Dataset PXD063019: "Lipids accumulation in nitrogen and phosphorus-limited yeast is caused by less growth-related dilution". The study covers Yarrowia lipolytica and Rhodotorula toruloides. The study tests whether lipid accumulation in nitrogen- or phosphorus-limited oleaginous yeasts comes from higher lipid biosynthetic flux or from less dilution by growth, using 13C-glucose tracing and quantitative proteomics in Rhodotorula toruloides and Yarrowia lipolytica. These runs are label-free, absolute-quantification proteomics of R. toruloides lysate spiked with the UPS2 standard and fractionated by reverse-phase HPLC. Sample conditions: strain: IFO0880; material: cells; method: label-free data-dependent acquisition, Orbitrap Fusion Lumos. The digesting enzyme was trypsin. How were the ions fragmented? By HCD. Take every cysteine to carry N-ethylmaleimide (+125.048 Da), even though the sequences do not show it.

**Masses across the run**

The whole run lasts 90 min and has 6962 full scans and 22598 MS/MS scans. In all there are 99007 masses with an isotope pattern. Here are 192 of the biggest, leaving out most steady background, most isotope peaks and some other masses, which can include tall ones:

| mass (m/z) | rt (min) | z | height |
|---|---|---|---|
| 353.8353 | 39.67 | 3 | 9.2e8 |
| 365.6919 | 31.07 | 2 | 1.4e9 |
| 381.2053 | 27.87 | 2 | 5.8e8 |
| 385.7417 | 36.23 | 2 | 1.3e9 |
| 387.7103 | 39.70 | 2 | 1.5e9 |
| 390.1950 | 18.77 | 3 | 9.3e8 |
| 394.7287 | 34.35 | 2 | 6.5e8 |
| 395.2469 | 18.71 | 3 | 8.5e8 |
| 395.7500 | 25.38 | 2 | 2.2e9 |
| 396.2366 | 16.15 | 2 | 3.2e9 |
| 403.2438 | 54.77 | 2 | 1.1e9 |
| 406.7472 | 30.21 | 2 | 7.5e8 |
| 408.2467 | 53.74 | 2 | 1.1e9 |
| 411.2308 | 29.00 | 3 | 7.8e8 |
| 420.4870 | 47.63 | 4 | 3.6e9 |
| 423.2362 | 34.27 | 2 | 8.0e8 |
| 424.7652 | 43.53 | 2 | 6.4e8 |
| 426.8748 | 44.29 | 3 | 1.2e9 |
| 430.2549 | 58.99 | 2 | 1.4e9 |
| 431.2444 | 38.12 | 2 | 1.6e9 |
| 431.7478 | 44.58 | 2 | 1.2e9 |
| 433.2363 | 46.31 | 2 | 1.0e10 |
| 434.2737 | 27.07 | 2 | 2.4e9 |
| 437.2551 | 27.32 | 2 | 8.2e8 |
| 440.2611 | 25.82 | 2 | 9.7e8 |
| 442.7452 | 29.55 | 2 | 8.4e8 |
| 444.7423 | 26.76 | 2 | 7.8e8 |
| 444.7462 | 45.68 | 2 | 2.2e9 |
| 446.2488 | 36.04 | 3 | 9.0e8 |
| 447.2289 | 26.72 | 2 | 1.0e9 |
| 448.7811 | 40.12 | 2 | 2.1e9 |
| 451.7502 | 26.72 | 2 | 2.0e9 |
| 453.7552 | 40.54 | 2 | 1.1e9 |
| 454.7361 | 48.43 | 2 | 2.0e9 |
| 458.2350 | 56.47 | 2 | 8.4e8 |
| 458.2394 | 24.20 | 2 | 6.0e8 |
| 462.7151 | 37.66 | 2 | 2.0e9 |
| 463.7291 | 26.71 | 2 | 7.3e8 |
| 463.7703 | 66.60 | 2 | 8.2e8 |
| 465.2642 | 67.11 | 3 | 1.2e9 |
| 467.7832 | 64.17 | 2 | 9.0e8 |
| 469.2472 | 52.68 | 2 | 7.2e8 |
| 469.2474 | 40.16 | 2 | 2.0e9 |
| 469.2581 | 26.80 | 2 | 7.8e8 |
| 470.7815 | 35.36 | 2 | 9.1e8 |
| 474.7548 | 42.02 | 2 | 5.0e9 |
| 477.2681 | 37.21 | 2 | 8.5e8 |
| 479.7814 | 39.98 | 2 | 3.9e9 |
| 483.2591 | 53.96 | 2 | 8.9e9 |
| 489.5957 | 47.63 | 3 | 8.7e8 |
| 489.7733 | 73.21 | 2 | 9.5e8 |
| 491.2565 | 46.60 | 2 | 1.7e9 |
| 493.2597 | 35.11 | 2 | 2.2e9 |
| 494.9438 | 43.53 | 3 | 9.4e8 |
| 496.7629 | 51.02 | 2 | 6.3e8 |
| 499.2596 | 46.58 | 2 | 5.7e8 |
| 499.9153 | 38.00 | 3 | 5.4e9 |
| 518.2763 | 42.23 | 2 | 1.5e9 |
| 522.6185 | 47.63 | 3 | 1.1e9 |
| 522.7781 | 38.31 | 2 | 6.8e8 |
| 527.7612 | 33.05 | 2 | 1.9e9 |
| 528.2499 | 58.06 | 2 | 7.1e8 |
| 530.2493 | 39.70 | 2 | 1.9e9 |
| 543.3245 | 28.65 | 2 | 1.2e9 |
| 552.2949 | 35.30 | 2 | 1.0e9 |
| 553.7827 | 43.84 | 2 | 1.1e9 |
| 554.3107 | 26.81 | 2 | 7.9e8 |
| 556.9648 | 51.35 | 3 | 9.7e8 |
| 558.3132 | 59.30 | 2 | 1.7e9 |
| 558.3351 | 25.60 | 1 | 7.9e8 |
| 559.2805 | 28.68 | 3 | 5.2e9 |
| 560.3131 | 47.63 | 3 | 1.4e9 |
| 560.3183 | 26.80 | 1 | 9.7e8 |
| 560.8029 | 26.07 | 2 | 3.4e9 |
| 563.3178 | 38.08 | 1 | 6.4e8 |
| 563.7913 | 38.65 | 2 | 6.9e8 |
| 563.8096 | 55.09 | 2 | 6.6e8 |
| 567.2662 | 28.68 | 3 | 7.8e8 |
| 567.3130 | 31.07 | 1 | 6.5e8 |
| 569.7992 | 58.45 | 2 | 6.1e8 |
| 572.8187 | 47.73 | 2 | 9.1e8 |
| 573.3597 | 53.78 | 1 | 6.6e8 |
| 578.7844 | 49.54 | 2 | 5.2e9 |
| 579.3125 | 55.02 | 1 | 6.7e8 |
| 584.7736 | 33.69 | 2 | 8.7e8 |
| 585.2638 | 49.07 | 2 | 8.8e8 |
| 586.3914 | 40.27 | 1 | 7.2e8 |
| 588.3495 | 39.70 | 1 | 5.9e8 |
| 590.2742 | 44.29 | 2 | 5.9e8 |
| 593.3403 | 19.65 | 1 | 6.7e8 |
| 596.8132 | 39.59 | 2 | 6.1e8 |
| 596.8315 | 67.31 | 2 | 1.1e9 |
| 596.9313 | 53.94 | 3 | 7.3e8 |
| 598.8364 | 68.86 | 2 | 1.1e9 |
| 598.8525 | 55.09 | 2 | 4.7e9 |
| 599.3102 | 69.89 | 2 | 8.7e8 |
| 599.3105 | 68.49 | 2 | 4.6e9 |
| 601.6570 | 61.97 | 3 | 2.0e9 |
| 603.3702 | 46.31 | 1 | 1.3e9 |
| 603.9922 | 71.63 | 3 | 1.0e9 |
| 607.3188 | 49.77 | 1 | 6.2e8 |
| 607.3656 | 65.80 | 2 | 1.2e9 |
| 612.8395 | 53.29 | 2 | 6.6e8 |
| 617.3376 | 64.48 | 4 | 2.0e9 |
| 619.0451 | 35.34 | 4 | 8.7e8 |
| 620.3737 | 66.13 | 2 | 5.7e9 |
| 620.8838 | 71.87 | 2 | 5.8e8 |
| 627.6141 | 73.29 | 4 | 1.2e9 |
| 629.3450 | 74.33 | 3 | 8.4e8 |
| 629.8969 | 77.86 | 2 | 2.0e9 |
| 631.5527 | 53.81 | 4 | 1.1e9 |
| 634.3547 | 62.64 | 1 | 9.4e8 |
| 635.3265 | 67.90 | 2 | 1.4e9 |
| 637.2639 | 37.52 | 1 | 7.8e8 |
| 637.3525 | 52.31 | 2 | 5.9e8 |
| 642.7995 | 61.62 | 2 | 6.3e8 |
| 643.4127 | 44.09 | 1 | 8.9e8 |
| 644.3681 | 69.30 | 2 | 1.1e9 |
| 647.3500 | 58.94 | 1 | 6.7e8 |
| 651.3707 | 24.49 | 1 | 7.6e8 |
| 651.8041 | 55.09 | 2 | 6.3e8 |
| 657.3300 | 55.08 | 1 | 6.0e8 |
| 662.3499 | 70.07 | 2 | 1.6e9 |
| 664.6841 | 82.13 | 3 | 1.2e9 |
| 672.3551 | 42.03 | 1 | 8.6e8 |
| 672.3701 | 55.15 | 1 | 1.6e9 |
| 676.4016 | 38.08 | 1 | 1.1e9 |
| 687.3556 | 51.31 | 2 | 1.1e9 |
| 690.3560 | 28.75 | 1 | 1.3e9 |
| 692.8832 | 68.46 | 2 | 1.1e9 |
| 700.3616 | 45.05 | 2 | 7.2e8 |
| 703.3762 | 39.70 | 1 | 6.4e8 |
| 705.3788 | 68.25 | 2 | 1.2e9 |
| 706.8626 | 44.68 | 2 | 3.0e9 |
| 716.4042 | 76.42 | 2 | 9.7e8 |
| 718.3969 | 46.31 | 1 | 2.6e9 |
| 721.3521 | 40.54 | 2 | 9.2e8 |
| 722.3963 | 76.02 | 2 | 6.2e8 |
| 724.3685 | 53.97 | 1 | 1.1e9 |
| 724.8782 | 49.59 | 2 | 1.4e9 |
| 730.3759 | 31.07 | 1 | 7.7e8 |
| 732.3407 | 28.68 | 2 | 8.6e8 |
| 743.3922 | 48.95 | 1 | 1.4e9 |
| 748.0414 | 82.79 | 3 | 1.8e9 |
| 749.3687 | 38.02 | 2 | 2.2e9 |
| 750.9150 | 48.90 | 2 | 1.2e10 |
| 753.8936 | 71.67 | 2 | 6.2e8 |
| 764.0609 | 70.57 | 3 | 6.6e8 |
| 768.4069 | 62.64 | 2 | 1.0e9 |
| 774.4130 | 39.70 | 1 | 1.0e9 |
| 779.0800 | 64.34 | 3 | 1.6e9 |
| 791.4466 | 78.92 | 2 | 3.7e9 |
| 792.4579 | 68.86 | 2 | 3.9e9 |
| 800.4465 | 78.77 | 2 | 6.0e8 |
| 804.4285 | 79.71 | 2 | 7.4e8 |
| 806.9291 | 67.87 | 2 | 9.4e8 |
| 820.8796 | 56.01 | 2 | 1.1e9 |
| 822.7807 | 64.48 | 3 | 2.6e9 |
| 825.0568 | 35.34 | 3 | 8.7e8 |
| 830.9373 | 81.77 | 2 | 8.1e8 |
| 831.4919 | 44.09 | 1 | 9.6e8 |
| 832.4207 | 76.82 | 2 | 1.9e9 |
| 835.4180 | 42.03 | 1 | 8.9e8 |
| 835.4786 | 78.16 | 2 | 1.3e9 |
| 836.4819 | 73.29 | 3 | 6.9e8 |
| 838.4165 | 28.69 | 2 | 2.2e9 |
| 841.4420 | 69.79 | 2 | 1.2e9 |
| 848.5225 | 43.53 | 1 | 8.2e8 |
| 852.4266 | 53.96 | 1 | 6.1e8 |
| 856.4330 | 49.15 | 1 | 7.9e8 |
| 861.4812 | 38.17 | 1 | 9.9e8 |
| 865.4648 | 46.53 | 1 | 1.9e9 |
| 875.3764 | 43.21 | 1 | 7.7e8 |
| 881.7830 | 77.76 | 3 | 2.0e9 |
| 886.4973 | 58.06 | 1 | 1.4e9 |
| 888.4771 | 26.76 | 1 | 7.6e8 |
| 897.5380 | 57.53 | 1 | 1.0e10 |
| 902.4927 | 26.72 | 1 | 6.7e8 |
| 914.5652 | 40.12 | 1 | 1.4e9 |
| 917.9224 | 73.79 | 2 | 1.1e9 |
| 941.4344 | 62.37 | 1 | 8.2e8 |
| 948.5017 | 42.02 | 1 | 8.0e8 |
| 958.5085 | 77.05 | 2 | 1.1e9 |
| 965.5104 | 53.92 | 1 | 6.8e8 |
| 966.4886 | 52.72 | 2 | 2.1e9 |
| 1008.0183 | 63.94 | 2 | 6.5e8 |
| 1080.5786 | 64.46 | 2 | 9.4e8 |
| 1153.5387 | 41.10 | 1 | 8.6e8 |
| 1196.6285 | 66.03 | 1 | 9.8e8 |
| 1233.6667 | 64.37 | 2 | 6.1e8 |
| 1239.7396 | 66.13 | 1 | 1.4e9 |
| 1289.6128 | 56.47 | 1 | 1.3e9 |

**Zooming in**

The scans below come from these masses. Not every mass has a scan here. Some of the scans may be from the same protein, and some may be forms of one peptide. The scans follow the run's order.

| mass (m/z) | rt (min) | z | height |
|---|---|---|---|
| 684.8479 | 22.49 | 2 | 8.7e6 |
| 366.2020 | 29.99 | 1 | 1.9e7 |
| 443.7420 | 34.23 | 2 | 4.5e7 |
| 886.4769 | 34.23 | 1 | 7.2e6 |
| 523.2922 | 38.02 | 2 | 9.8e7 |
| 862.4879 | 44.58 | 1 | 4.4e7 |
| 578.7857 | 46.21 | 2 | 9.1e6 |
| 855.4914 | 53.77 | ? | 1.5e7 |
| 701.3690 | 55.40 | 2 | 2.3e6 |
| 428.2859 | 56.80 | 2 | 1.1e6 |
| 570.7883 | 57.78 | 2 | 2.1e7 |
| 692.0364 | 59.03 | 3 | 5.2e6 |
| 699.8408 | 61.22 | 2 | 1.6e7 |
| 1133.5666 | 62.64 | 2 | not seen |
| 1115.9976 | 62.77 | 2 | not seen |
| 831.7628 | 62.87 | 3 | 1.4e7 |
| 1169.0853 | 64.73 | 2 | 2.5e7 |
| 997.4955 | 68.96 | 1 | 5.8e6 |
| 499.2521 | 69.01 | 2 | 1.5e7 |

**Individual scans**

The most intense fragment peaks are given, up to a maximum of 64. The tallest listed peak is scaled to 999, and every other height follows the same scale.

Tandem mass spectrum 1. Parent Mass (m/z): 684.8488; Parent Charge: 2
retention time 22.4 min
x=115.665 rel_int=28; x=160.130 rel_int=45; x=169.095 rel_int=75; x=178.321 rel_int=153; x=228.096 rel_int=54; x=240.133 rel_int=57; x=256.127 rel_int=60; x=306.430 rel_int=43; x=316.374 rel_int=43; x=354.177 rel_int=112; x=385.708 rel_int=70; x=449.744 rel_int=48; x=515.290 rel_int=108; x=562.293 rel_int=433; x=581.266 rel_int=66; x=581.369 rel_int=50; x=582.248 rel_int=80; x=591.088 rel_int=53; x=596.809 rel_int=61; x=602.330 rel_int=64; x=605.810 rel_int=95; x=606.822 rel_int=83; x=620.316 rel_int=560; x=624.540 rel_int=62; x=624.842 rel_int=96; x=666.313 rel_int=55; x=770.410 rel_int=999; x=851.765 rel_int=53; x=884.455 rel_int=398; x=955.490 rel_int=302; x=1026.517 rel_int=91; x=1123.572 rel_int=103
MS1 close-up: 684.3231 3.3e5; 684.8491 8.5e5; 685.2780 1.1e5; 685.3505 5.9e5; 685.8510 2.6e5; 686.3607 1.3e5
First choice: ASSPAANPASPTAAR
Conf.: high, 99%
Source protein: BY PROTMAP: gi|472584583|gb|EMS22169.1| integral membrane DUF1751 family protein [Rhodosporidium toruloides NP11] gi|647399311|emb|CDR43895.1| RHTO0S08e07624g1_1 [Rhodosporidium toruloides] (FGENESH: predicted gene_5.569, A0A0K3CE05)
Assignments:
ion	m/z
y5	515.290
y6	602.330
y8	770.410
y8^2+	385.708
y9	884.455
y10	955.490
y11	1026.517
y12	1123.572
y12^2+	562.293
y13^2+	605.810
y13-18^2+	596.809
b3-18	228.096
b7-18	581.266
b7-17	582.248
int PA	169.095
int PAA	240.133
int SPA	256.127
int PAAN	354.177

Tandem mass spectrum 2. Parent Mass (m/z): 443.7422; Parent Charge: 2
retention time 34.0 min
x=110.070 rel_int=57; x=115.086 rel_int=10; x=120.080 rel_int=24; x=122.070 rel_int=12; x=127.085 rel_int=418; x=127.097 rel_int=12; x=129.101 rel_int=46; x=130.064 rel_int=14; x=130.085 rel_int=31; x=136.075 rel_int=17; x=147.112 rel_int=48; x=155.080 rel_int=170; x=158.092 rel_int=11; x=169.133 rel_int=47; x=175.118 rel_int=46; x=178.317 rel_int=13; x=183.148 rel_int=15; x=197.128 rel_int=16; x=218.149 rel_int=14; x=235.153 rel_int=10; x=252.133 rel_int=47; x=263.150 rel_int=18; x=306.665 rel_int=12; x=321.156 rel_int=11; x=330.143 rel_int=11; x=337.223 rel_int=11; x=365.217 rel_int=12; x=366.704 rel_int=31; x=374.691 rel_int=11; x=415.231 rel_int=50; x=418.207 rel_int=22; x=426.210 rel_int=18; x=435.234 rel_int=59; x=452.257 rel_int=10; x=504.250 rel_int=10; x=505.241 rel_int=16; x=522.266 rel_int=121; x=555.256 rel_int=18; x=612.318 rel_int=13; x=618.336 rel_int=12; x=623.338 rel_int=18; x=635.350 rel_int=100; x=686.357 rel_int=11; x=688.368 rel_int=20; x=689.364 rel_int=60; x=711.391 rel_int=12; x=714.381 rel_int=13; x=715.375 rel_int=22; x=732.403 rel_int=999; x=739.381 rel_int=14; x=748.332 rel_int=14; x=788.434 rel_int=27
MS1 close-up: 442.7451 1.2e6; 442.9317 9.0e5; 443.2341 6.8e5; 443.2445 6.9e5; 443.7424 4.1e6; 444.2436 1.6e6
First choice: GPPLSPYR
Conf.: high, 99%
Source protein: BY PROTMAP: gi|472584771|gb|EMS22346.1| protein transport protein SEC24 [Rhodosporidium toruloides NP11] gi|647401094|emb|CDR47063.1| RHTO0S13e05512g1_1 [Rhodosporidium toruloides] (FGENESH: predicted gene_18.115, A0A0K3CRF7)
Assignments:
ion	m/z
y1	175.118
y3	435.234
y4	522.266
y5	635.350
y6	732.403
y6^2+	366.704
y7^2+	415.231
b2	155.080
b3	252.133
b4	365.217
y1-17	158.092
y2-17	321.156
y3-17	418.207
y4-18	504.250
y4-17	505.241
y6-17	715.375
a2	127.085
a4	337.223
imm(Y)	136.075

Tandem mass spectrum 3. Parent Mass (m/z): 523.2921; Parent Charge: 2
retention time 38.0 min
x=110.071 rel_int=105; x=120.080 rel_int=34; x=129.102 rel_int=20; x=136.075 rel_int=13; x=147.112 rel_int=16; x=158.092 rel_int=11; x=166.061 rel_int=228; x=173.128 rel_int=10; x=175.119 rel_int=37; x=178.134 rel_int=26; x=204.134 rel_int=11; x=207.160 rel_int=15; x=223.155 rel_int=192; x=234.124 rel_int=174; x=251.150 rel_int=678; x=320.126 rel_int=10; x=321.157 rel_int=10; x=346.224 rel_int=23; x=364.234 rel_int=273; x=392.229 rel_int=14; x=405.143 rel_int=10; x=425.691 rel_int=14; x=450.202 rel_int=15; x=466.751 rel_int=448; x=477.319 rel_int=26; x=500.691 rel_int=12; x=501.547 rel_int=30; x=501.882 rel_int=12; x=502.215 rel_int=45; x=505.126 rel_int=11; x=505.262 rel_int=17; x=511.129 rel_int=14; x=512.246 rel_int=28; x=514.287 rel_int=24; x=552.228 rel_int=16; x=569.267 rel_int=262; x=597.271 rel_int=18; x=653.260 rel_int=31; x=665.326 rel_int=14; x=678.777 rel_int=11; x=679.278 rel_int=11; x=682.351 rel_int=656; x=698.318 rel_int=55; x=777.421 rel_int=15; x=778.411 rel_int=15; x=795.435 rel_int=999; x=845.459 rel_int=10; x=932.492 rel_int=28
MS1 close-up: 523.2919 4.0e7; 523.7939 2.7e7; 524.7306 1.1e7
First choice: IHILGSSYR
Conf.: high, 99%
Source protein: BY PROTMAP: gi|472581343|gb|EMS19082.1| Sec14-like protein [Rhodosporidium toruloides NP11] gi|647395472|emb|CDR36909.1| RHTO0S02e08416g1_1 [Rhodosporidium toruloides] (FGENESH: predicted gene_8.224, A0A0K3CHT4)
Assignments:
ion	m/z
y1	175.119
y4	512.246
y5	569.267
y6	682.351
y7	795.435
y8	932.492
y8^2+	466.751
b2	251.150
b3	364.234
b4	477.319
y1-17	158.092
y2-17	321.157
y6-17	665.326
y7-18	777.421
y7-17	778.411
b3-18	346.224
a2	223.155
precursor-18^2+	514.287
imm(H)	110.071
imm(Y)	136.075

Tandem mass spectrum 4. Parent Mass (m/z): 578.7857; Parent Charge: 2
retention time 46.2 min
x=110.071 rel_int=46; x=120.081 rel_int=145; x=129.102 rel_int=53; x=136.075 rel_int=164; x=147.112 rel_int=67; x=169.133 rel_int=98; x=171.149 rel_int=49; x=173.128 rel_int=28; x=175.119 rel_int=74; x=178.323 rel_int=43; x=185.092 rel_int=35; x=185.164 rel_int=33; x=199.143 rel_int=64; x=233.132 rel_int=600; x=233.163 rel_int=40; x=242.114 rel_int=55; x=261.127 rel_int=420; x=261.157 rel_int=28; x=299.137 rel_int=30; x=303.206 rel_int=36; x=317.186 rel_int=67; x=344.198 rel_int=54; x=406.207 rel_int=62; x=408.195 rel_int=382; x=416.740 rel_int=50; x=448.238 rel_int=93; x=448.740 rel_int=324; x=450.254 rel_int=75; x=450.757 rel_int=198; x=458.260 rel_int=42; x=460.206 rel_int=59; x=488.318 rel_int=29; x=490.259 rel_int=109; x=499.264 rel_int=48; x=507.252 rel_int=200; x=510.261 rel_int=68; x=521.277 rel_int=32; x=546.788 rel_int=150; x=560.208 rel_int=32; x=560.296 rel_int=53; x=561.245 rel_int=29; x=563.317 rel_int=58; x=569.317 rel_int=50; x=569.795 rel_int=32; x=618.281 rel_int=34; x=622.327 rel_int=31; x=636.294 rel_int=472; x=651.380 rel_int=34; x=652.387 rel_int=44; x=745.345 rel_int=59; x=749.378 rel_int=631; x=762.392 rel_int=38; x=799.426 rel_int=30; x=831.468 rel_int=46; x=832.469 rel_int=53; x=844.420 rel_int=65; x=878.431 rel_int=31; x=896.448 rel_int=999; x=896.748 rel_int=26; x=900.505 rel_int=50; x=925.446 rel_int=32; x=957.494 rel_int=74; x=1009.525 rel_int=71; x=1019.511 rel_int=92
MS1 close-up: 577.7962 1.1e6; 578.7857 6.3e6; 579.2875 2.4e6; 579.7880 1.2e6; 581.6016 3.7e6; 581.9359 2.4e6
First choice: M[Oxidation]LFIETSSGR
Conf.: fairly high, 95%
Source protein: BY PROTMAP: gi|472584771|gb|EMS22346.1| protein transport protein SEC24 [Rhodosporidium toruloides NP11] gi|647401094|emb|CDR47063.1| RHTO0S13e05512g1_1 [Rhodosporidium toruloides] (FGENESH: predicted gene_18.115, A0A0K3CRF7)
Assignments:
ion	m/z
y1	175.119
y4	406.207
y5	507.252
y6	636.294
y7	749.378
y8	896.448
y9	1009.525
b2	261.127
b3	408.195
b4	521.277
y6-18	618.281
y8-18	878.431
b3-64	344.198
a2	233.132
precursor-64^2+	546.788
int LF-28	233.163
int LF	261.157
imm(F)	120.081

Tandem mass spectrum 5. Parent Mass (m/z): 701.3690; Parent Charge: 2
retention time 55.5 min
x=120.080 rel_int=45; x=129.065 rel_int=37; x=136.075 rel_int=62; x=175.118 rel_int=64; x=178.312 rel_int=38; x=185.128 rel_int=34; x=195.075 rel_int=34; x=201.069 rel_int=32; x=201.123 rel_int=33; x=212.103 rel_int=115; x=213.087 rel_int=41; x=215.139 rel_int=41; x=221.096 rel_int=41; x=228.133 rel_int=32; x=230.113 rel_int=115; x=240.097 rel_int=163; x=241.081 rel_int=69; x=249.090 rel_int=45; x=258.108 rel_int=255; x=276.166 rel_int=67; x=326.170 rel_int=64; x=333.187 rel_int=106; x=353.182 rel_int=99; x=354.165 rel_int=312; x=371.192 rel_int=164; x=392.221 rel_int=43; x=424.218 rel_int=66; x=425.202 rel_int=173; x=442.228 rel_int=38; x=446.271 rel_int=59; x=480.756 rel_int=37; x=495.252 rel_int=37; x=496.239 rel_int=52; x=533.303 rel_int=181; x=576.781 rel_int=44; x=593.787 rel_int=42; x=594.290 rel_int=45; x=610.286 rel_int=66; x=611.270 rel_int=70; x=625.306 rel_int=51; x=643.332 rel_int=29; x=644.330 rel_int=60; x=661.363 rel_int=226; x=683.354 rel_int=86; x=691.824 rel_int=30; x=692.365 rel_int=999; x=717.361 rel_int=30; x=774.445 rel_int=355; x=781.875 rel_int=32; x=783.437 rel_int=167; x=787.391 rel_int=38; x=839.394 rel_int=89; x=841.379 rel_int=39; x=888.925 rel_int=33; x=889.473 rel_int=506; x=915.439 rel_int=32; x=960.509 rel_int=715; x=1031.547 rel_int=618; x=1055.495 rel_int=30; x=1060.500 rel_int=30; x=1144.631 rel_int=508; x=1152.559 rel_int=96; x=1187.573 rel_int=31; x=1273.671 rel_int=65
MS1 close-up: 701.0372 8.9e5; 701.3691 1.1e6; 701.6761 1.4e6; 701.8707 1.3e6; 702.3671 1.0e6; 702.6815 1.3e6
First choice: QELAADLQSLGTR
Conf.: high, 99%
Source protein: BY PROTMAP: gi|472587347|gb|EMS24846.1| acyltransferase domain-containing protein [Rhodosporidium toruloides NP11] gi|647401276|emb|CDR47404.1| RHTO0S14e03202g1_1 [Rhodosporidium toruloides] (FGENESH: predicted gene_2.632, A0A0K3CAC5)
Assignments:
ion	m/z
y1	175.118
y2	276.166
y3	333.187
y4	446.271
y5	533.303
y6	661.363
y7	774.445
y8	889.473
y9	960.509
y9^2+	480.756
y10	1031.547
y11	1144.631
y12	1273.671
b2	258.108
b3	371.192
b4	442.228
y6-17	644.330
b2-18	240.097
b2-17	241.081
b3-18	353.182
b3-17	354.165
b4-18	424.218
b4-17	425.202
b5-18	495.252
b5-17	496.239
b6-18	610.286
b6-17	611.270
a2	230.113
precursor-18^2+	692.365
int LA	185.128
int SL	201.123

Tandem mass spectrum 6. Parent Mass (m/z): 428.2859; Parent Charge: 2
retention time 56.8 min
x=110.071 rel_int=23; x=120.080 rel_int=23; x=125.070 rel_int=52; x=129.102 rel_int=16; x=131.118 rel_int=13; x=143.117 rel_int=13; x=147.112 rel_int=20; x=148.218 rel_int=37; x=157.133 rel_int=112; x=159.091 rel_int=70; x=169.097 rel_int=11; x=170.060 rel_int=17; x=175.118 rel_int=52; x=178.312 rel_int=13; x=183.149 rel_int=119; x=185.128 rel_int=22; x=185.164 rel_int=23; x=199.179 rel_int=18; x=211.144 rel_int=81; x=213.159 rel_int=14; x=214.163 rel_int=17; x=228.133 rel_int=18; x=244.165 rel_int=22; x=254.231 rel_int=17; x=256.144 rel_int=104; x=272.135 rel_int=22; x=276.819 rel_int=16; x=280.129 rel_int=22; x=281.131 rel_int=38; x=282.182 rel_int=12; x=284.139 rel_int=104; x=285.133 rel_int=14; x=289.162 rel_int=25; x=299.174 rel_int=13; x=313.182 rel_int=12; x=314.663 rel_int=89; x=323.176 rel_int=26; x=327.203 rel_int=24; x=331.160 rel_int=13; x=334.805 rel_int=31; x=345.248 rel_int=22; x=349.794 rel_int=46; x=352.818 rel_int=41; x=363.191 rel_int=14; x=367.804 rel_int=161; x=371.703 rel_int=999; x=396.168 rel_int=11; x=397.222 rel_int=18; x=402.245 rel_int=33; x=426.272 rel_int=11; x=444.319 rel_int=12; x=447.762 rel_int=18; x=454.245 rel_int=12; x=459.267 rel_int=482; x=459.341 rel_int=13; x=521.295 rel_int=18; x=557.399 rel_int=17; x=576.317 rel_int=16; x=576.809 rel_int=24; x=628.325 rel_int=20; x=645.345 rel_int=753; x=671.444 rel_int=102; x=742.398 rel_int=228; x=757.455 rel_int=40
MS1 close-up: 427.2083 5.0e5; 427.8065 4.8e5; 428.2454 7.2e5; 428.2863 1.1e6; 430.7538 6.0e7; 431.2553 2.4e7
First choice: none found

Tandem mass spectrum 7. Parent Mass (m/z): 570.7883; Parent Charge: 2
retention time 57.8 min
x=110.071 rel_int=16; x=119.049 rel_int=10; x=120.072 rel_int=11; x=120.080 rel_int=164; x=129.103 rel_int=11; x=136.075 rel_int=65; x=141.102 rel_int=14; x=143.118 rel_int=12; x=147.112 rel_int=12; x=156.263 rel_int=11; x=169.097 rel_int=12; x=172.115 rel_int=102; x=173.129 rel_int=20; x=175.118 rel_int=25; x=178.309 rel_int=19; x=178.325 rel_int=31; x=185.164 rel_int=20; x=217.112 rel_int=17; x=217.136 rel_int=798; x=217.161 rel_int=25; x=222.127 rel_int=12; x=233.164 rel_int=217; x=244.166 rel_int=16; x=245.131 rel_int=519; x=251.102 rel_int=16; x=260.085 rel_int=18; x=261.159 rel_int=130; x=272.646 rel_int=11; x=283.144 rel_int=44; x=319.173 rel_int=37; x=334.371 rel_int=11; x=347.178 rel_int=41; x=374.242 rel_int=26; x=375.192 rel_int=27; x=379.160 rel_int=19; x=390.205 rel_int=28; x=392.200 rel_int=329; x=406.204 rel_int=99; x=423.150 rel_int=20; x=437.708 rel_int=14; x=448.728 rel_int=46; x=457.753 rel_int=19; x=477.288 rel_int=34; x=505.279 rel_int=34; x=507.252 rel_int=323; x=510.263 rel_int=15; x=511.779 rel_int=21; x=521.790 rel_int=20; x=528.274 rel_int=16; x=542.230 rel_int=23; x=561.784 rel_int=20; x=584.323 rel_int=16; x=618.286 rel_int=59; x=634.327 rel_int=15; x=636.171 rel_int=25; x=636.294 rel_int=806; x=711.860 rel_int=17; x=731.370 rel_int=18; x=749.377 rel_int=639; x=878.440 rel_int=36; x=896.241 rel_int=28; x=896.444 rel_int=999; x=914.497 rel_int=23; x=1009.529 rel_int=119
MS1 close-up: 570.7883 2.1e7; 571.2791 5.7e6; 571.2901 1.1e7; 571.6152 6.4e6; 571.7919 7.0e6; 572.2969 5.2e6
Against scan 4, the neutral mass is about 15.99 Da lighter. Recurring here: that scan's y1, y4, y5, y6, y7, y8 and y9. Shifted by that mass: scan 4's b2 to 245.131, b3 to 392.200, b4 to 505.279.
First choice: MLFIETSSGR
Conf.: high, 99%
Source protein: BY PROTMAP: gi|472584771|gb|EMS22346.1| protein transport protein SEC24 [Rhodosporidium toruloides NP11] gi|647401094|emb|CDR47063.1| RHTO0S13e05512g1_1 [Rhodosporidium toruloides] (FGENESH: predicted gene_18.115, A0A0K3CRF7)
Assignments:
ion	m/z
y1	175.118
y3	319.173
y4	406.204
y5	507.252
y6	636.294
y7	749.377
y7^2+	375.192
y8	896.444
y8^2+	448.728
y9	1009.529
b2	245.131
b3	392.200
b4	505.279
b5	634.327
y6-18	618.286
y7-18	731.370
y8-18	878.440
a2	217.136
a4	477.288
precursor-18^2+	561.784
int LF-28	233.164
int LF	261.159
int LFI	374.242
imm(F)	120.080

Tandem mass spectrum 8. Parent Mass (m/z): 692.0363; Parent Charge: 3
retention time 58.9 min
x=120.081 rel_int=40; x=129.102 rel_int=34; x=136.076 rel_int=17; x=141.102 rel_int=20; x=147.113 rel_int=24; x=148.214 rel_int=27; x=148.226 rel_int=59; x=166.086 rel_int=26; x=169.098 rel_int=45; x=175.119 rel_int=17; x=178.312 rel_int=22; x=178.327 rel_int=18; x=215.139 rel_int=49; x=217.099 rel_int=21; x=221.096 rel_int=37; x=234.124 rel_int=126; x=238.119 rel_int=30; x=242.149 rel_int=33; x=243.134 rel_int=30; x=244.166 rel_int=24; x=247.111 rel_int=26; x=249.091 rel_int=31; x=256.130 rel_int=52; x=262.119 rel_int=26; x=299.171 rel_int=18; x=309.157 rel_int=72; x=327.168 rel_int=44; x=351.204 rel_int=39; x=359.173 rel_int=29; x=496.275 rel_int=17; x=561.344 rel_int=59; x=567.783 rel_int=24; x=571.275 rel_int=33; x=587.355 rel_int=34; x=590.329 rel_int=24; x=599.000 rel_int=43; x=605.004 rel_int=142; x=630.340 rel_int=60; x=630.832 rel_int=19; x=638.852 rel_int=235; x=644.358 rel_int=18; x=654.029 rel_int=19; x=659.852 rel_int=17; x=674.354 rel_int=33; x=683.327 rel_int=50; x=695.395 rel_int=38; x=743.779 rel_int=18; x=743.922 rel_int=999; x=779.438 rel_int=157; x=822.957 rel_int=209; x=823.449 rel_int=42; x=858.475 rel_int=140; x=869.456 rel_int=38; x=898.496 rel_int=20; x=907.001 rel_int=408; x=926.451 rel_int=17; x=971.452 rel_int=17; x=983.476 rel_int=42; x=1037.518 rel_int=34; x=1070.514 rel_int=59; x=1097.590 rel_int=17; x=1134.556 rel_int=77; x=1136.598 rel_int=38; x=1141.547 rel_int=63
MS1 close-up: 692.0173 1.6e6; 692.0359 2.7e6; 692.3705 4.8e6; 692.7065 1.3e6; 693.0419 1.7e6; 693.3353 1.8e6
First choice: NFPASAPLPPPGQRPFPGAR
Conf.: high, 99%
Source protein: BY PROTMAP: gi|472584771|gb|EMS22346.1| protein transport protein SEC24 [Rhodosporidium toruloides NP11] gi|647401094|emb|CDR47063.1| RHTO0S13e05512g1_1 [Rhodosporidium toruloides] (FGENESH: predicted gene_18.115, A0A0K3CRF7)
Assignments:
ion	m/z
y1	175.119
y6	644.358
y11^2+	590.329
y12^2+	638.852
y13^2+	695.395
y14^2+	743.922
y15^2+	779.438
y16^2+	822.957
y17^2+	858.475
y18^2+	907.001
y18^3+	605.004
y19^3+	654.029
b2	262.119
b3	359.173
y12-17^2+	630.340
y18-17^2+	898.496
a2	234.124
int PA-28	141.102
int PA	169.098
int PAS-18	238.119
int PAS	256.130
int PASA	327.168
imm(F)	120.081

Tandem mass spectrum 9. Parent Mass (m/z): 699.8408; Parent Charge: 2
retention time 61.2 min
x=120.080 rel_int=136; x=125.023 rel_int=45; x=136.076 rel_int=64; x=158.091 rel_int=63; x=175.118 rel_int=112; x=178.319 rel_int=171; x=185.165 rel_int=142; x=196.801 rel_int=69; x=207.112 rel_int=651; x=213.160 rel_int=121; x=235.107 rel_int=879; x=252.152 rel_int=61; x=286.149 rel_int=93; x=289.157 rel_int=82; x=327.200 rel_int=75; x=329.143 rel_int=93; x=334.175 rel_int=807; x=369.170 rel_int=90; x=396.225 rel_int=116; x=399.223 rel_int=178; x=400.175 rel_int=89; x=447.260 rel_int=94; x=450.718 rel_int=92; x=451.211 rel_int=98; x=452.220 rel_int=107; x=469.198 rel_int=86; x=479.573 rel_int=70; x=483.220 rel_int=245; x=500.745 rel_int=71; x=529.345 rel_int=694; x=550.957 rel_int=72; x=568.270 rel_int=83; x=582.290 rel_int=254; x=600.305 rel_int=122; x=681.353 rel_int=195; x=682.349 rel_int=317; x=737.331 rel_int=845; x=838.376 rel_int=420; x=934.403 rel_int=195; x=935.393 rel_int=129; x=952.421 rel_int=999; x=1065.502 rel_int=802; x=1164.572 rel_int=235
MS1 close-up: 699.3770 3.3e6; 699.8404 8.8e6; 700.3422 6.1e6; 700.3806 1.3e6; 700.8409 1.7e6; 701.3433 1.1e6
First choice: SFVINTPGMSSMK
Conf.: high, 99%
Source protein: Acyl-coenzyme A oxidase (RHTO0S_11e00430g, A0A061B6E1)
Assignments:
ion	m/z
y4	452.220
y7	737.331
y7^2+	369.170
y8	838.376
y9	952.421
y10	1065.502
y11	1164.572
b2	235.107
b3	334.175
b4	447.260
y9-18	934.403
y9-17	935.393
a2	207.112
int VI-28	185.165
int VI	213.160
int VIN	327.200
imm(F)	120.080

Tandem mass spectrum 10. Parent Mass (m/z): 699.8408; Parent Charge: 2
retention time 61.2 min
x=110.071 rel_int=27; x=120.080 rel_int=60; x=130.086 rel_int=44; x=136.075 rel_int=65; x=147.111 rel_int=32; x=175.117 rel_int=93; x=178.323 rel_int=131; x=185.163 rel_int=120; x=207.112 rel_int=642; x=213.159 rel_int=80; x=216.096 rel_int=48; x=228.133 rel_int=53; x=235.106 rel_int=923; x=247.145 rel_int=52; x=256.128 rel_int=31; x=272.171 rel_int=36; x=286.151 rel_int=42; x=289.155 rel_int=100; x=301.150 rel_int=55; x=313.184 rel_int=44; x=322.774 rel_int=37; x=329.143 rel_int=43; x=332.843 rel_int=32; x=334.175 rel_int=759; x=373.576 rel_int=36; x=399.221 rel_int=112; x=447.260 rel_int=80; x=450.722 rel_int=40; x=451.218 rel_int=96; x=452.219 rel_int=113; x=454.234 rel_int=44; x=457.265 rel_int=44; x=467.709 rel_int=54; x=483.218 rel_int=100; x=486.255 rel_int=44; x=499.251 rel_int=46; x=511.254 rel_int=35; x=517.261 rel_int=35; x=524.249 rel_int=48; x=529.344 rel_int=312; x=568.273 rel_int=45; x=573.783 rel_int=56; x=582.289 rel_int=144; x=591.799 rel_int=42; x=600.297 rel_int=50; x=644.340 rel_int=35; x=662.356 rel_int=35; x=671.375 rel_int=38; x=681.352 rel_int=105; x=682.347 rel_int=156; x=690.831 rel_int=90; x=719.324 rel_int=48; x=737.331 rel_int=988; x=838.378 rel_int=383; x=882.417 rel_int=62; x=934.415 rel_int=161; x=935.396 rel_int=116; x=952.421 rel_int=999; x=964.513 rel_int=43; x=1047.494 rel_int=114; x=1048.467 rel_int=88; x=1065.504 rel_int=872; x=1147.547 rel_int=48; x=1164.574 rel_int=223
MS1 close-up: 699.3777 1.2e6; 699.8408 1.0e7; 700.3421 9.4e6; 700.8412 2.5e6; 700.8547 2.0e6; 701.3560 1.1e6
The same precursor as scan 9 and at about the same time. Recurring here: that scan's b3, b4, y4, y7, y8, y9, y10 and y11.
First choice: SFVINTPGMSSMK
Conf.: high, 99%
Source protein: Acyl-coenzyme A oxidase (RHTO0S_11e00430g, A0A061B6E1)
Assignments:
ion	m/z
y1	147.111
y4	452.219
y7	737.331
y8	838.378
y9	952.421
y10	1065.504
y11	1164.574
b2	235.106
b3	334.175
b4	447.260
b6	662.356
y1-17	130.086
y7-18	719.324
y9-18	934.415
y9-17	935.396
y9-18^2+	467.709
y10-18	1047.494
y10-17	1048.467
y10-18^2+	524.249
y11-17	1147.547
y11-18^2+	573.783
b6-18	644.340
a2	207.112
precursor-18^2+	690.831
int VI-28	185.163
int VI	213.159
int NT	216.096
int IN	228.133
int FV	247.145
int TPG	256.128
imm(F)	120.080

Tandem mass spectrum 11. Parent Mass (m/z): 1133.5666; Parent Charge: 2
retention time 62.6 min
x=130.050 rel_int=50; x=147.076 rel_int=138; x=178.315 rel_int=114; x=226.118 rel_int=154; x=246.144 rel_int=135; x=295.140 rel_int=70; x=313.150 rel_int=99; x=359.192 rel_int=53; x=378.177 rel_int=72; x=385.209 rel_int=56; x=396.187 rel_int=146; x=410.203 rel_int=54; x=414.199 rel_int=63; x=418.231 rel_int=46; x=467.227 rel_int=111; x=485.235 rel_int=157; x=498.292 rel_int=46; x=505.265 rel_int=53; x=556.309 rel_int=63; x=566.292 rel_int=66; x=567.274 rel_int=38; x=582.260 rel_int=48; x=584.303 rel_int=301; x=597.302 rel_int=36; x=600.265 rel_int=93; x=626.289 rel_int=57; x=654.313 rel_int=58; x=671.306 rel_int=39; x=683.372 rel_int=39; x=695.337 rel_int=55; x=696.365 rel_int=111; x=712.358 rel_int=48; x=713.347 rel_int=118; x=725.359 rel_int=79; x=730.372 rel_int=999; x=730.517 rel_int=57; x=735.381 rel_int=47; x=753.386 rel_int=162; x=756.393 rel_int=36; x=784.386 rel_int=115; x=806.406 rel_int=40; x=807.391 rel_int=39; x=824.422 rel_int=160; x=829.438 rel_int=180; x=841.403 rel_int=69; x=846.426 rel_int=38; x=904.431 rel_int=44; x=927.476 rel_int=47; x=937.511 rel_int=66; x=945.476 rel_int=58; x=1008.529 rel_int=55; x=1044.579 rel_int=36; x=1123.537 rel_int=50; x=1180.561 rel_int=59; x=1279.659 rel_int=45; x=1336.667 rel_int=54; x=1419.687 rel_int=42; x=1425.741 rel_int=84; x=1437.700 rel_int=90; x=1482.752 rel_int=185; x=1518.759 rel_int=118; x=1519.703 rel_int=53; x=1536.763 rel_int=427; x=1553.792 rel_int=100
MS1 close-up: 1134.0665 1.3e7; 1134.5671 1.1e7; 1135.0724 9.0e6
First choice: GDEQGLIAGPGQGSAVVPQSTAVQ
Conf.: high, 99%
Source protein: BY PROTMAP: gi|472581343|gb|EMS19082.1| Sec14-like protein [Rhodosporidium toruloides NP11] gi|647395472|emb|CDR36909.1| RHTO0S02e08416g1_1 [Rhodosporidium toruloides] (FGENESH: predicted gene_8.224, A0A0K3CHT4)
Assignments:
ion	m/z
y1	147.076
y2	246.144
y4	418.231
y5	505.265
y7	730.372
y8	829.438
y15	1425.741
y16	1482.752
y17	1553.792
b6	600.265
b7	713.347
b8	784.386
b9	841.403
b12	1123.537
b13	1180.561
b16	1437.700
b17	1536.763
y1-17	130.050
y7-18	712.358
b6-18	582.260
b7-18	695.337
b16-18	1419.687
b17-18	1518.759
a8	756.393
int PQ	226.118
int PQS-18	295.140
int PQS	313.150
int STAV	359.192
int PQST	414.199
int PQSTA	485.235
int PQSTAV	584.303

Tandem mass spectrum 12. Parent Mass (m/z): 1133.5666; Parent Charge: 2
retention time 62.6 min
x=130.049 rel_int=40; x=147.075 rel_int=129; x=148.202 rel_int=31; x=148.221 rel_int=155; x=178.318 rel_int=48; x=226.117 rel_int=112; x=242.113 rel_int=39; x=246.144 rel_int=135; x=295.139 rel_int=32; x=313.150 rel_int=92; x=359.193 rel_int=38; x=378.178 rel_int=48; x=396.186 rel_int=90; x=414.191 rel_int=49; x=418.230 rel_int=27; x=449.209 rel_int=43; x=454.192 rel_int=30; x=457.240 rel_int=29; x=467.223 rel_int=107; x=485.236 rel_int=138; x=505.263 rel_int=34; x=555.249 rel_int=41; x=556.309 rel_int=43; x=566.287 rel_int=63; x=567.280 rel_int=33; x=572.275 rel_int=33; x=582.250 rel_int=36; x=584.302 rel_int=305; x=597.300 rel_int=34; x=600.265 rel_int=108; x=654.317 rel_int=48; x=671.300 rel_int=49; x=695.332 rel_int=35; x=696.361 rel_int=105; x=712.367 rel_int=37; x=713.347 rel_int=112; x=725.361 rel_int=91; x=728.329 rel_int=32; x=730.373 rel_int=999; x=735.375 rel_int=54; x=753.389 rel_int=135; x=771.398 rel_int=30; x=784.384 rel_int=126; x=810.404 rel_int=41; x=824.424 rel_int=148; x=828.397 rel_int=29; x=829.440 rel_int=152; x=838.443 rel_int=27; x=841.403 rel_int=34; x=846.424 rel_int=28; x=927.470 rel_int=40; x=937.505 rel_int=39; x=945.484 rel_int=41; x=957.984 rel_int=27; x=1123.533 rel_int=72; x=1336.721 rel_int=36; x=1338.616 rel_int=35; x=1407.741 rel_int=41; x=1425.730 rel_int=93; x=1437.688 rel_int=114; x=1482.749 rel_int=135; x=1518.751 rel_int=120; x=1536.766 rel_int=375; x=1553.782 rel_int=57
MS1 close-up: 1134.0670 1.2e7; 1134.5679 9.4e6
Same precursor as scan 11 and at about the same time. The peaks in common include scan 11's y2, y4, y5, y7, y8, y15, y16 and y17.
First choice: GDEQGLIAGPGQGSAVVPQSTAVQ
Conf.: high, 99%
Source protein: BY PROTMAP: gi|472581343|gb|EMS19082.1| Sec14-like protein [Rhodosporidium toruloides NP11] gi|647395472|emb|CDR36909.1| RHTO0S02e08416g1_1 [Rhodosporidium toruloides] (FGENESH: predicted gene_8.224, A0A0K3CHT4)
Assignments:
ion	m/z
y1	147.075
y2	246.144
y4	418.230
y5	505.263
y7	730.373
y8	829.440
y15	1425.730
y16	1482.749
y17	1553.782
b6	600.265
b7	713.347
b8	784.384
b9	841.403
b12	1123.533
b15	1338.616
b16	1437.688
b17	1536.766
y1-17	130.049
y7-18	712.367
y15-18	1407.741
b6-18	582.250
b7-18	695.332
b17-18	1518.751
int PQ	226.117
int PQS-18	295.139
int PQS	313.150
int STAV	359.193
int PQSTA	485.236
int PQSTAV	584.302

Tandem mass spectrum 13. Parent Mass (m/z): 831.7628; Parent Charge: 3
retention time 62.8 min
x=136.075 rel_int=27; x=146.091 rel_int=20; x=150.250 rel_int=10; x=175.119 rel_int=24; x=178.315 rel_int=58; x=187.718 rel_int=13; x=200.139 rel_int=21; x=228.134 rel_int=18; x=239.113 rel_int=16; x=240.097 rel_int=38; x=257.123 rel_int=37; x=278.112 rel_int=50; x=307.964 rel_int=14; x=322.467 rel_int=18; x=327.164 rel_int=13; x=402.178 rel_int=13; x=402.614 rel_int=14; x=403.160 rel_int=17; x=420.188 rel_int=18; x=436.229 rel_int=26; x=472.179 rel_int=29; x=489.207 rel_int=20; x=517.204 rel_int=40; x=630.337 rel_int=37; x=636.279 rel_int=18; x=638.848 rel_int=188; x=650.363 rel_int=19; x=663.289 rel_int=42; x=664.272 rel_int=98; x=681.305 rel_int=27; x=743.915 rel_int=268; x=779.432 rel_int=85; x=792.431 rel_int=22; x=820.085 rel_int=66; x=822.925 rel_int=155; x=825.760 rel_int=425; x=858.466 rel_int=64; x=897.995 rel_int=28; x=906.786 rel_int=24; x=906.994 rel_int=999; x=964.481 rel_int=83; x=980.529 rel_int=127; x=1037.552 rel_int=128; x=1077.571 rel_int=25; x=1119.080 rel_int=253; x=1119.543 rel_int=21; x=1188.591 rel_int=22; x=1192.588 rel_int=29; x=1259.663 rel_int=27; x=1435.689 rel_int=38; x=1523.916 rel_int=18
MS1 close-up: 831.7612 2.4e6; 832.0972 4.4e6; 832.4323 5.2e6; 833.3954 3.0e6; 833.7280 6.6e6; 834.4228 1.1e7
Against scan 8, the neutral mass is about 419.18 Da heavier. Recurring here: scan 8's y1, y12^2+, y14^2+, y15^2+, y17^2+ and y18^2+. Shifted by that mass: scan 8's b2 to 681.305 (b5 here).
First choice: QQYNFPASAPLPPPGQRPFPGAR
Conf.: fairly high, 90%
Source protein: BY PROTMAP: gi|472584771|gb|EMS22346.1| protein transport protein SEC24 [Rhodosporidium toruloides NP11] gi|647401094|emb|CDR47063.1| RHTO0S13e05512g1_1 [Rhodosporidium toruloides] (FGENESH: predicted gene_18.115, A0A0K3CRF7)
Assignments:
ion	m/z
y1	175.119
y12^2+	638.848
y14^2+	743.915
y15^2+	779.432
y17^2+	858.466
y18^2+	906.994
y19^2+	980.529
y20^2+	1037.552
y21^2+	1119.080
b2	257.123
b3	420.188
b5	681.305
y12-17	1259.663
y12-17^2+	630.337
y18-18^2+	897.995
b2-18	239.113
b2-17	240.097
b3-18	402.178
b3-17	403.160
b4-17	517.204
b5-18	663.289
b5-17	664.272
precursor-18^3+	825.760
int YN	278.112
int PASA	327.164
imm(Y)	136.075

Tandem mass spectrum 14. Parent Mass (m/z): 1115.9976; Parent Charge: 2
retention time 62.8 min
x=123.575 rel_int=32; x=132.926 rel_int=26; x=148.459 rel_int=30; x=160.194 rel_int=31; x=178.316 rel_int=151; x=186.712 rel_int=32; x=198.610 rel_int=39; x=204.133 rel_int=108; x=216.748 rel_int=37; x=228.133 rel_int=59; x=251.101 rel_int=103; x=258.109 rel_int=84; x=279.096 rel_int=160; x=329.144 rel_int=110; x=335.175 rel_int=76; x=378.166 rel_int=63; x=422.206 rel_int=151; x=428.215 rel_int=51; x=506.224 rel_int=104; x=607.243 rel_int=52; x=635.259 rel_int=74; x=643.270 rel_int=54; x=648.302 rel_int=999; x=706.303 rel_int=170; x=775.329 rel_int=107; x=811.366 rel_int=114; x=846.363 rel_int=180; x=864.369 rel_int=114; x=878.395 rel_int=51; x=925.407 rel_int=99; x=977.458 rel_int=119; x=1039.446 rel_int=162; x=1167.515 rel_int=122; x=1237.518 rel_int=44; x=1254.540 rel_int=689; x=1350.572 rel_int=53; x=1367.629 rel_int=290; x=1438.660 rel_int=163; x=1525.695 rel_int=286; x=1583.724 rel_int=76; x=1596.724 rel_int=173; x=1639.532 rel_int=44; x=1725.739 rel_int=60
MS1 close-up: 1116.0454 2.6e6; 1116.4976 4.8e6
First choice: N[Deamidated]YVQEASAISQNNYPESMGK
Conf.: high, 99%
Source protein: BY PROTMAP: gi|472581343|gb|EMS19082.1| Sec14-like protein [Rhodosporidium toruloides NP11] gi|647395472|emb|CDR36909.1| RHTO0S02e08416g1_1 [Rhodosporidium toruloides] (FGENESH: predicted gene_8.224, A0A0K3CHT4)
Assignments:
ion	m/z
y2	204.133
y3	335.175
y4	422.206
y6	648.302
y7	811.366
y8	925.407
y9	1039.446
y10	1167.515
y11	1254.540
y12	1367.629
y13	1438.660
y14	1525.695
y15	1596.724
b2	279.096
b3	378.166
b4	506.224
b5	635.259
b6	706.303
b8	864.369
b9	977.458
y11-17	1237.518
b7-18	775.329
b8-18	846.363
a2	251.101
int VQ	228.133
int QE	258.109
int QEA	329.144
int VQEA	428.215

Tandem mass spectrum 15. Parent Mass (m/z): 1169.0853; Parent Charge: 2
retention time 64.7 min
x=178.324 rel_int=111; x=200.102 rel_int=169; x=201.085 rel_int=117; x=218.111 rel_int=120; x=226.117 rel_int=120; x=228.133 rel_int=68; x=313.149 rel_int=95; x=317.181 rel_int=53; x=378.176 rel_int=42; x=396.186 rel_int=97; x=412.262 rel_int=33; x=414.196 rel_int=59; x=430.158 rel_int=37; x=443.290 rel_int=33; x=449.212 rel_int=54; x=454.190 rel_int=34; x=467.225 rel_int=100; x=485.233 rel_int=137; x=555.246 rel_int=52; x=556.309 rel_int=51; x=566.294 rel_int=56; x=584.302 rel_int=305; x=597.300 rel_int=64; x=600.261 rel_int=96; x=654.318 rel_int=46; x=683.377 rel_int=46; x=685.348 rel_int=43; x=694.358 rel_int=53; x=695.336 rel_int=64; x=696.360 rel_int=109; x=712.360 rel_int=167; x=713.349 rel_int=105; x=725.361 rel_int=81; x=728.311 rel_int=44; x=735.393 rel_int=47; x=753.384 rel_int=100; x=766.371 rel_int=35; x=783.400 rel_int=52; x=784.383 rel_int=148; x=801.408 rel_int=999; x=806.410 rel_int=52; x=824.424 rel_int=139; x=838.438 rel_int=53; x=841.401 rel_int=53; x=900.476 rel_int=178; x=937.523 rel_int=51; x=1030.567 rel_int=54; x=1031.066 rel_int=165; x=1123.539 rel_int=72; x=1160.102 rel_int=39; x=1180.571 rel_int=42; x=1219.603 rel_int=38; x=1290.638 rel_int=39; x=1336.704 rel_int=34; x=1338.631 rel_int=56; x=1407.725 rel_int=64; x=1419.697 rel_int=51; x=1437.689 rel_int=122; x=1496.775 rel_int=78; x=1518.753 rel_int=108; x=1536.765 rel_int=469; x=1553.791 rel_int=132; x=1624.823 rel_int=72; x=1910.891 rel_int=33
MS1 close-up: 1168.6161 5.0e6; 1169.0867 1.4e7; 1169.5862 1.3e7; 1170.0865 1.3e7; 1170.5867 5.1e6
Relative to scan 11, this peptide measures about 71.04 Da heavier. Shared peaks include scan 11's b6, b7, b8, b9, b12, b13, b16 and b17. Moved by the same mass: that scan's y1 to 218.111 (y2 here), y2 to 317.181 (y3 here), y7 to 801.408 (y8 here), y8 to 900.476 (y9 here), y15 to 1496.775 (y16 here).
First choice: GDEQGLIAGPGQGSAVVPQSTAVQA
Conf.: high, 99%
Source protein: BY PROTMAP: gi|472581343|gb|EMS19082.1| Sec14-like protein [Rhodosporidium toruloides NP11] gi|647395472|emb|CDR36909.1| RHTO0S02e08416g1_1 [Rhodosporidium toruloides] (FGENESH: predicted gene_8.224, A0A0K3CHT4)
Assignments:
ion	m/z
y2	218.111
y3	317.181
y8	801.408
y9	900.476
y16	1496.775
y17	1553.791
y18	1624.823
b4	430.158
b6	600.261
b7	713.349
b8	784.383
b9	841.401
b12	1123.539
b13	1180.571
b15	1338.631
b16	1437.689
b17	1536.765
y2-18	200.102
y2-17	201.085
y8-18	783.400
b7-18	695.336
b8-18	766.371
b16-18	1419.697
b17-18	1518.753
a7	685.348
precursor-18^2+	1160.102
int PQ	226.117
int VQ	228.133
int PQS	313.149
int PQST	414.196
int PQSTA	485.233
int PQSTAV	584.302

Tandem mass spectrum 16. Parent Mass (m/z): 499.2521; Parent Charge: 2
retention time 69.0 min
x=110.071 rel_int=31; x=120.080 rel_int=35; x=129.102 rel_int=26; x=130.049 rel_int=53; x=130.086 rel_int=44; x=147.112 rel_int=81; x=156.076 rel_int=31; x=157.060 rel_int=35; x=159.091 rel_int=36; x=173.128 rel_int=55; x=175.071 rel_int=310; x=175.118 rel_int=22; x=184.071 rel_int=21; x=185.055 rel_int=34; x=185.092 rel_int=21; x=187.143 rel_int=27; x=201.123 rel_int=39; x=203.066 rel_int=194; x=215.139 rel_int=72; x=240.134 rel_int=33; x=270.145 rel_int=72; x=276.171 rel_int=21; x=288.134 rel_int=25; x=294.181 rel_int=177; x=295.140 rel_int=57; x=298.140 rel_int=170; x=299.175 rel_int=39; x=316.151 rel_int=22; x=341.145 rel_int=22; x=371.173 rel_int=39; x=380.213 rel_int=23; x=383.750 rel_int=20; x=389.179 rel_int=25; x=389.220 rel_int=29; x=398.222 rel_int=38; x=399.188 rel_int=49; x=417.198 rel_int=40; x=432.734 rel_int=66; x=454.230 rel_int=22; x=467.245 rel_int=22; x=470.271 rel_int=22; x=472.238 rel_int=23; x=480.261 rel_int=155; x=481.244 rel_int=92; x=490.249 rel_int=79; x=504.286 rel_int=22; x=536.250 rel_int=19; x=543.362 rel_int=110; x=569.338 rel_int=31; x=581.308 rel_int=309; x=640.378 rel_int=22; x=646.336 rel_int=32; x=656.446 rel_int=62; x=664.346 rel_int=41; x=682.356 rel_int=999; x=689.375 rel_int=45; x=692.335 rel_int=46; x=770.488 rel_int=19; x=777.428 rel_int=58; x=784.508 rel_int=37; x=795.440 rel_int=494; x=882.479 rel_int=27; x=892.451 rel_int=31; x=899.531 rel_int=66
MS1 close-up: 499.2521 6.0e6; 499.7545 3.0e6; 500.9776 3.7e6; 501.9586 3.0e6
First choice: DSLTTWFK
Conf.: high, 99%
Source protein: Selenoprotein O (FGENESH: predicted gene_1.331, A0A0K3C7L9)
Assignments:
ion	m/z
y1	147.112
y2	294.181
y3	480.261
y4	581.308
y5	682.356
y6	795.440
y6^2+	398.222
y7	882.479
b2	203.066
b3	316.151
b4	417.198
y1-18	129.102
y1-17	130.086
y2-18	276.171
y5-18	664.346
y6-18	777.428
y6-18^2+	389.220
y7-18^2+	432.734
b2-18	185.055
b3-18	298.140
b4-18	399.188
a2	175.071
precursor-18^2+	490.249
int SL-28	173.128
int LT-28	187.143
int SL	201.123
int LT	215.139
int TW	288.134
int TTW-18	371.173
int TTW	389.179
int TTWF	536.250
imm(F)	120.080
imm(W)	159.091

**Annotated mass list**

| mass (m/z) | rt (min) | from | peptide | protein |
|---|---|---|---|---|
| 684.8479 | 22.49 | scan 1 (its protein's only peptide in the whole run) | ASSPAANPASPTAAR | BY PROTMAP: gi|472584583|gb|EMS22169.1| integral membrane DUF1751 family protein [Rhodosporidium toruloides NP11] gi|647399311|emb|CDR43895.1| RHTO0S08e07624g1_1 [Rhodosporidium toruloides] (A0A0K3CE05) (rests on one peptide) |
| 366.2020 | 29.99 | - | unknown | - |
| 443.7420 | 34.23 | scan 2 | GPPLSPYR | BY PROTMAP: gi|472584771|gb|EMS22346.1| protein transport protein SEC24 [Rhodosporidium toruloides NP11] gi|647401094|emb|CDR47063.1| RHTO0S13e05512g1_1 [Rhodosporidium toruloides] (A0A0K3CRF7) |
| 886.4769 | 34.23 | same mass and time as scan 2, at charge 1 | GPPLSPYR | BY PROTMAP: gi|472584771|gb|EMS22346.1| protein transport protein SEC24 [Rhodosporidium toruloides NP11] gi|647401094|emb|CDR47063.1| RHTO0S13e05512g1_1 [Rhodosporidium toruloides] (A0A0K3CRF7) |
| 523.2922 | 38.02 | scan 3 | IHILGSSYR | BY PROTMAP: gi|472581343|gb|EMS19082.1| Sec14-like protein [Rhodosporidium toruloides NP11] gi|647395472|emb|CDR36909.1| RHTO0S02e08416g1_1 [Rhodosporidium toruloides] (A0A0K3CHT4) |
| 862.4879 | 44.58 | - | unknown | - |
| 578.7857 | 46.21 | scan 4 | M[Oxidation]LFIETSSGR | BY PROTMAP: gi|472584771|gb|EMS22346.1| protein transport protein SEC24 [Rhodosporidium toruloides NP11] gi|647401094|emb|CDR47063.1| RHTO0S13e05512g1_1 [Rhodosporidium toruloides] (A0A0K3CRF7) |
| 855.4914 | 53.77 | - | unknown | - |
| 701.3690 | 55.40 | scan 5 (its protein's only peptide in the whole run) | QELAADLQSLGTR | BY PROTMAP: gi|472587347|gb|EMS24846.1| acyltransferase domain-containing protein [Rhodosporidium toruloides NP11] gi|647401276|emb|CDR47404.1| RHTO0S14e03202g1_1 [Rhodosporidium toruloides] (A0A0K3CAC5) (rests on one peptide) |
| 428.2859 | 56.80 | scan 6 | unknown | - |
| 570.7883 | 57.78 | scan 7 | MLFIETSSGR | BY PROTMAP: gi|472584771|gb|EMS22346.1| protein transport protein SEC24 [Rhodosporidium toruloides NP11] gi|647401094|emb|CDR47063.1| RHTO0S13e05512g1_1 [Rhodosporidium toruloides] (A0A0K3CRF7) |
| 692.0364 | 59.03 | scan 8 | NFPASAPLPPPGQRPFPGAR | BY PROTMAP: gi|472584771|gb|EMS22346.1| protein transport protein SEC24 [Rhodosporidium toruloides NP11] gi|647401094|emb|CDR47063.1| RHTO0S13e05512g1_1 [Rhodosporidium toruloides] (A0A0K3CRF7) |
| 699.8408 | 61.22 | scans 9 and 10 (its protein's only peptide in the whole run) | SFVINTPGMSSMK | Acyl-coenzyme A oxidase (A0A061B6E1) (rests on one peptide) |
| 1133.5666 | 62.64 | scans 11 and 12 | GDEQGLIAGPGQGSAVVPQSTAVQ | BY PROTMAP: gi|472581343|gb|EMS19082.1| Sec14-like protein [Rhodosporidium toruloides NP11] gi|647395472|emb|CDR36909.1| RHTO0S02e08416g1_1 [Rhodosporidium toruloides] (A0A0K3CHT4) |
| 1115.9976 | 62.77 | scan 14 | N[Deamidated]YVQEASAISQNNYPESMGK | BY PROTMAP: gi|472581343|gb|EMS19082.1| Sec14-like protein [Rhodosporidium toruloides NP11] gi|647395472|emb|CDR36909.1| RHTO0S02e08416g1_1 [Rhodosporidium toruloides] (A0A0K3CHT4) |
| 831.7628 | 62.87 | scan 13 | QQYNFPASAPLPPPGQRPFPGAR | BY PROTMAP: gi|472584771|gb|EMS22346.1| protein transport protein SEC24 [Rhodosporidium toruloides NP11] gi|647401094|emb|CDR47063.1| RHTO0S13e05512g1_1 [Rhodosporidium toruloides] (A0A0K3CRF7) |
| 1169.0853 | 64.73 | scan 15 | GDEQGLIAGPGQGSAVVPQSTAVQA | BY PROTMAP: gi|472581343|gb|EMS19082.1| Sec14-like protein [Rhodosporidium toruloides NP11] gi|647395472|emb|CDR36909.1| RHTO0S02e08416g1_1 [Rhodosporidium toruloides] (A0A0K3CHT4) |
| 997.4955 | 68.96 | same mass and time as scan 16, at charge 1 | DSLTTWFK | Selenoprotein O (A0A0K3C7L9) |
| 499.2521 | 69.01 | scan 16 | DSLTTWFK | Selenoprotein O (A0A0K3C7L9) |

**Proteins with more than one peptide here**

- Scans 2, 4, 7, 8 and 13: 4 peptides of BY PROTMAP: gi|472584771|gb|EMS22346.1| protein transport protein SEC24 [Rhodosporidium toruloides NP11] gi|647401094|emb|CDR47063.1| RHTO0S13e05512g1_1 [Rhodosporidium toruloides] (FGENESH: predicted gene_18.115, A0A0K3CRF7). These scans cover residues 26-58 and 82-89 of its 1054 residues.
- Scans 3, 11, 12, 14 and 15: 4 peptides of BY PROTMAP: gi|472581343|gb|EMS19082.1| Sec14-like protein [Rhodosporidium toruloides NP11] gi|647395472|emb|CDR36909.1| RHTO0S02e08416g1_1 [Rhodosporidium toruloides] (FGENESH: predicted gene_8.224, A0A0K3CHT4). These scans cover residues 180-199, 228-236 and 294-318 of its 318 residues.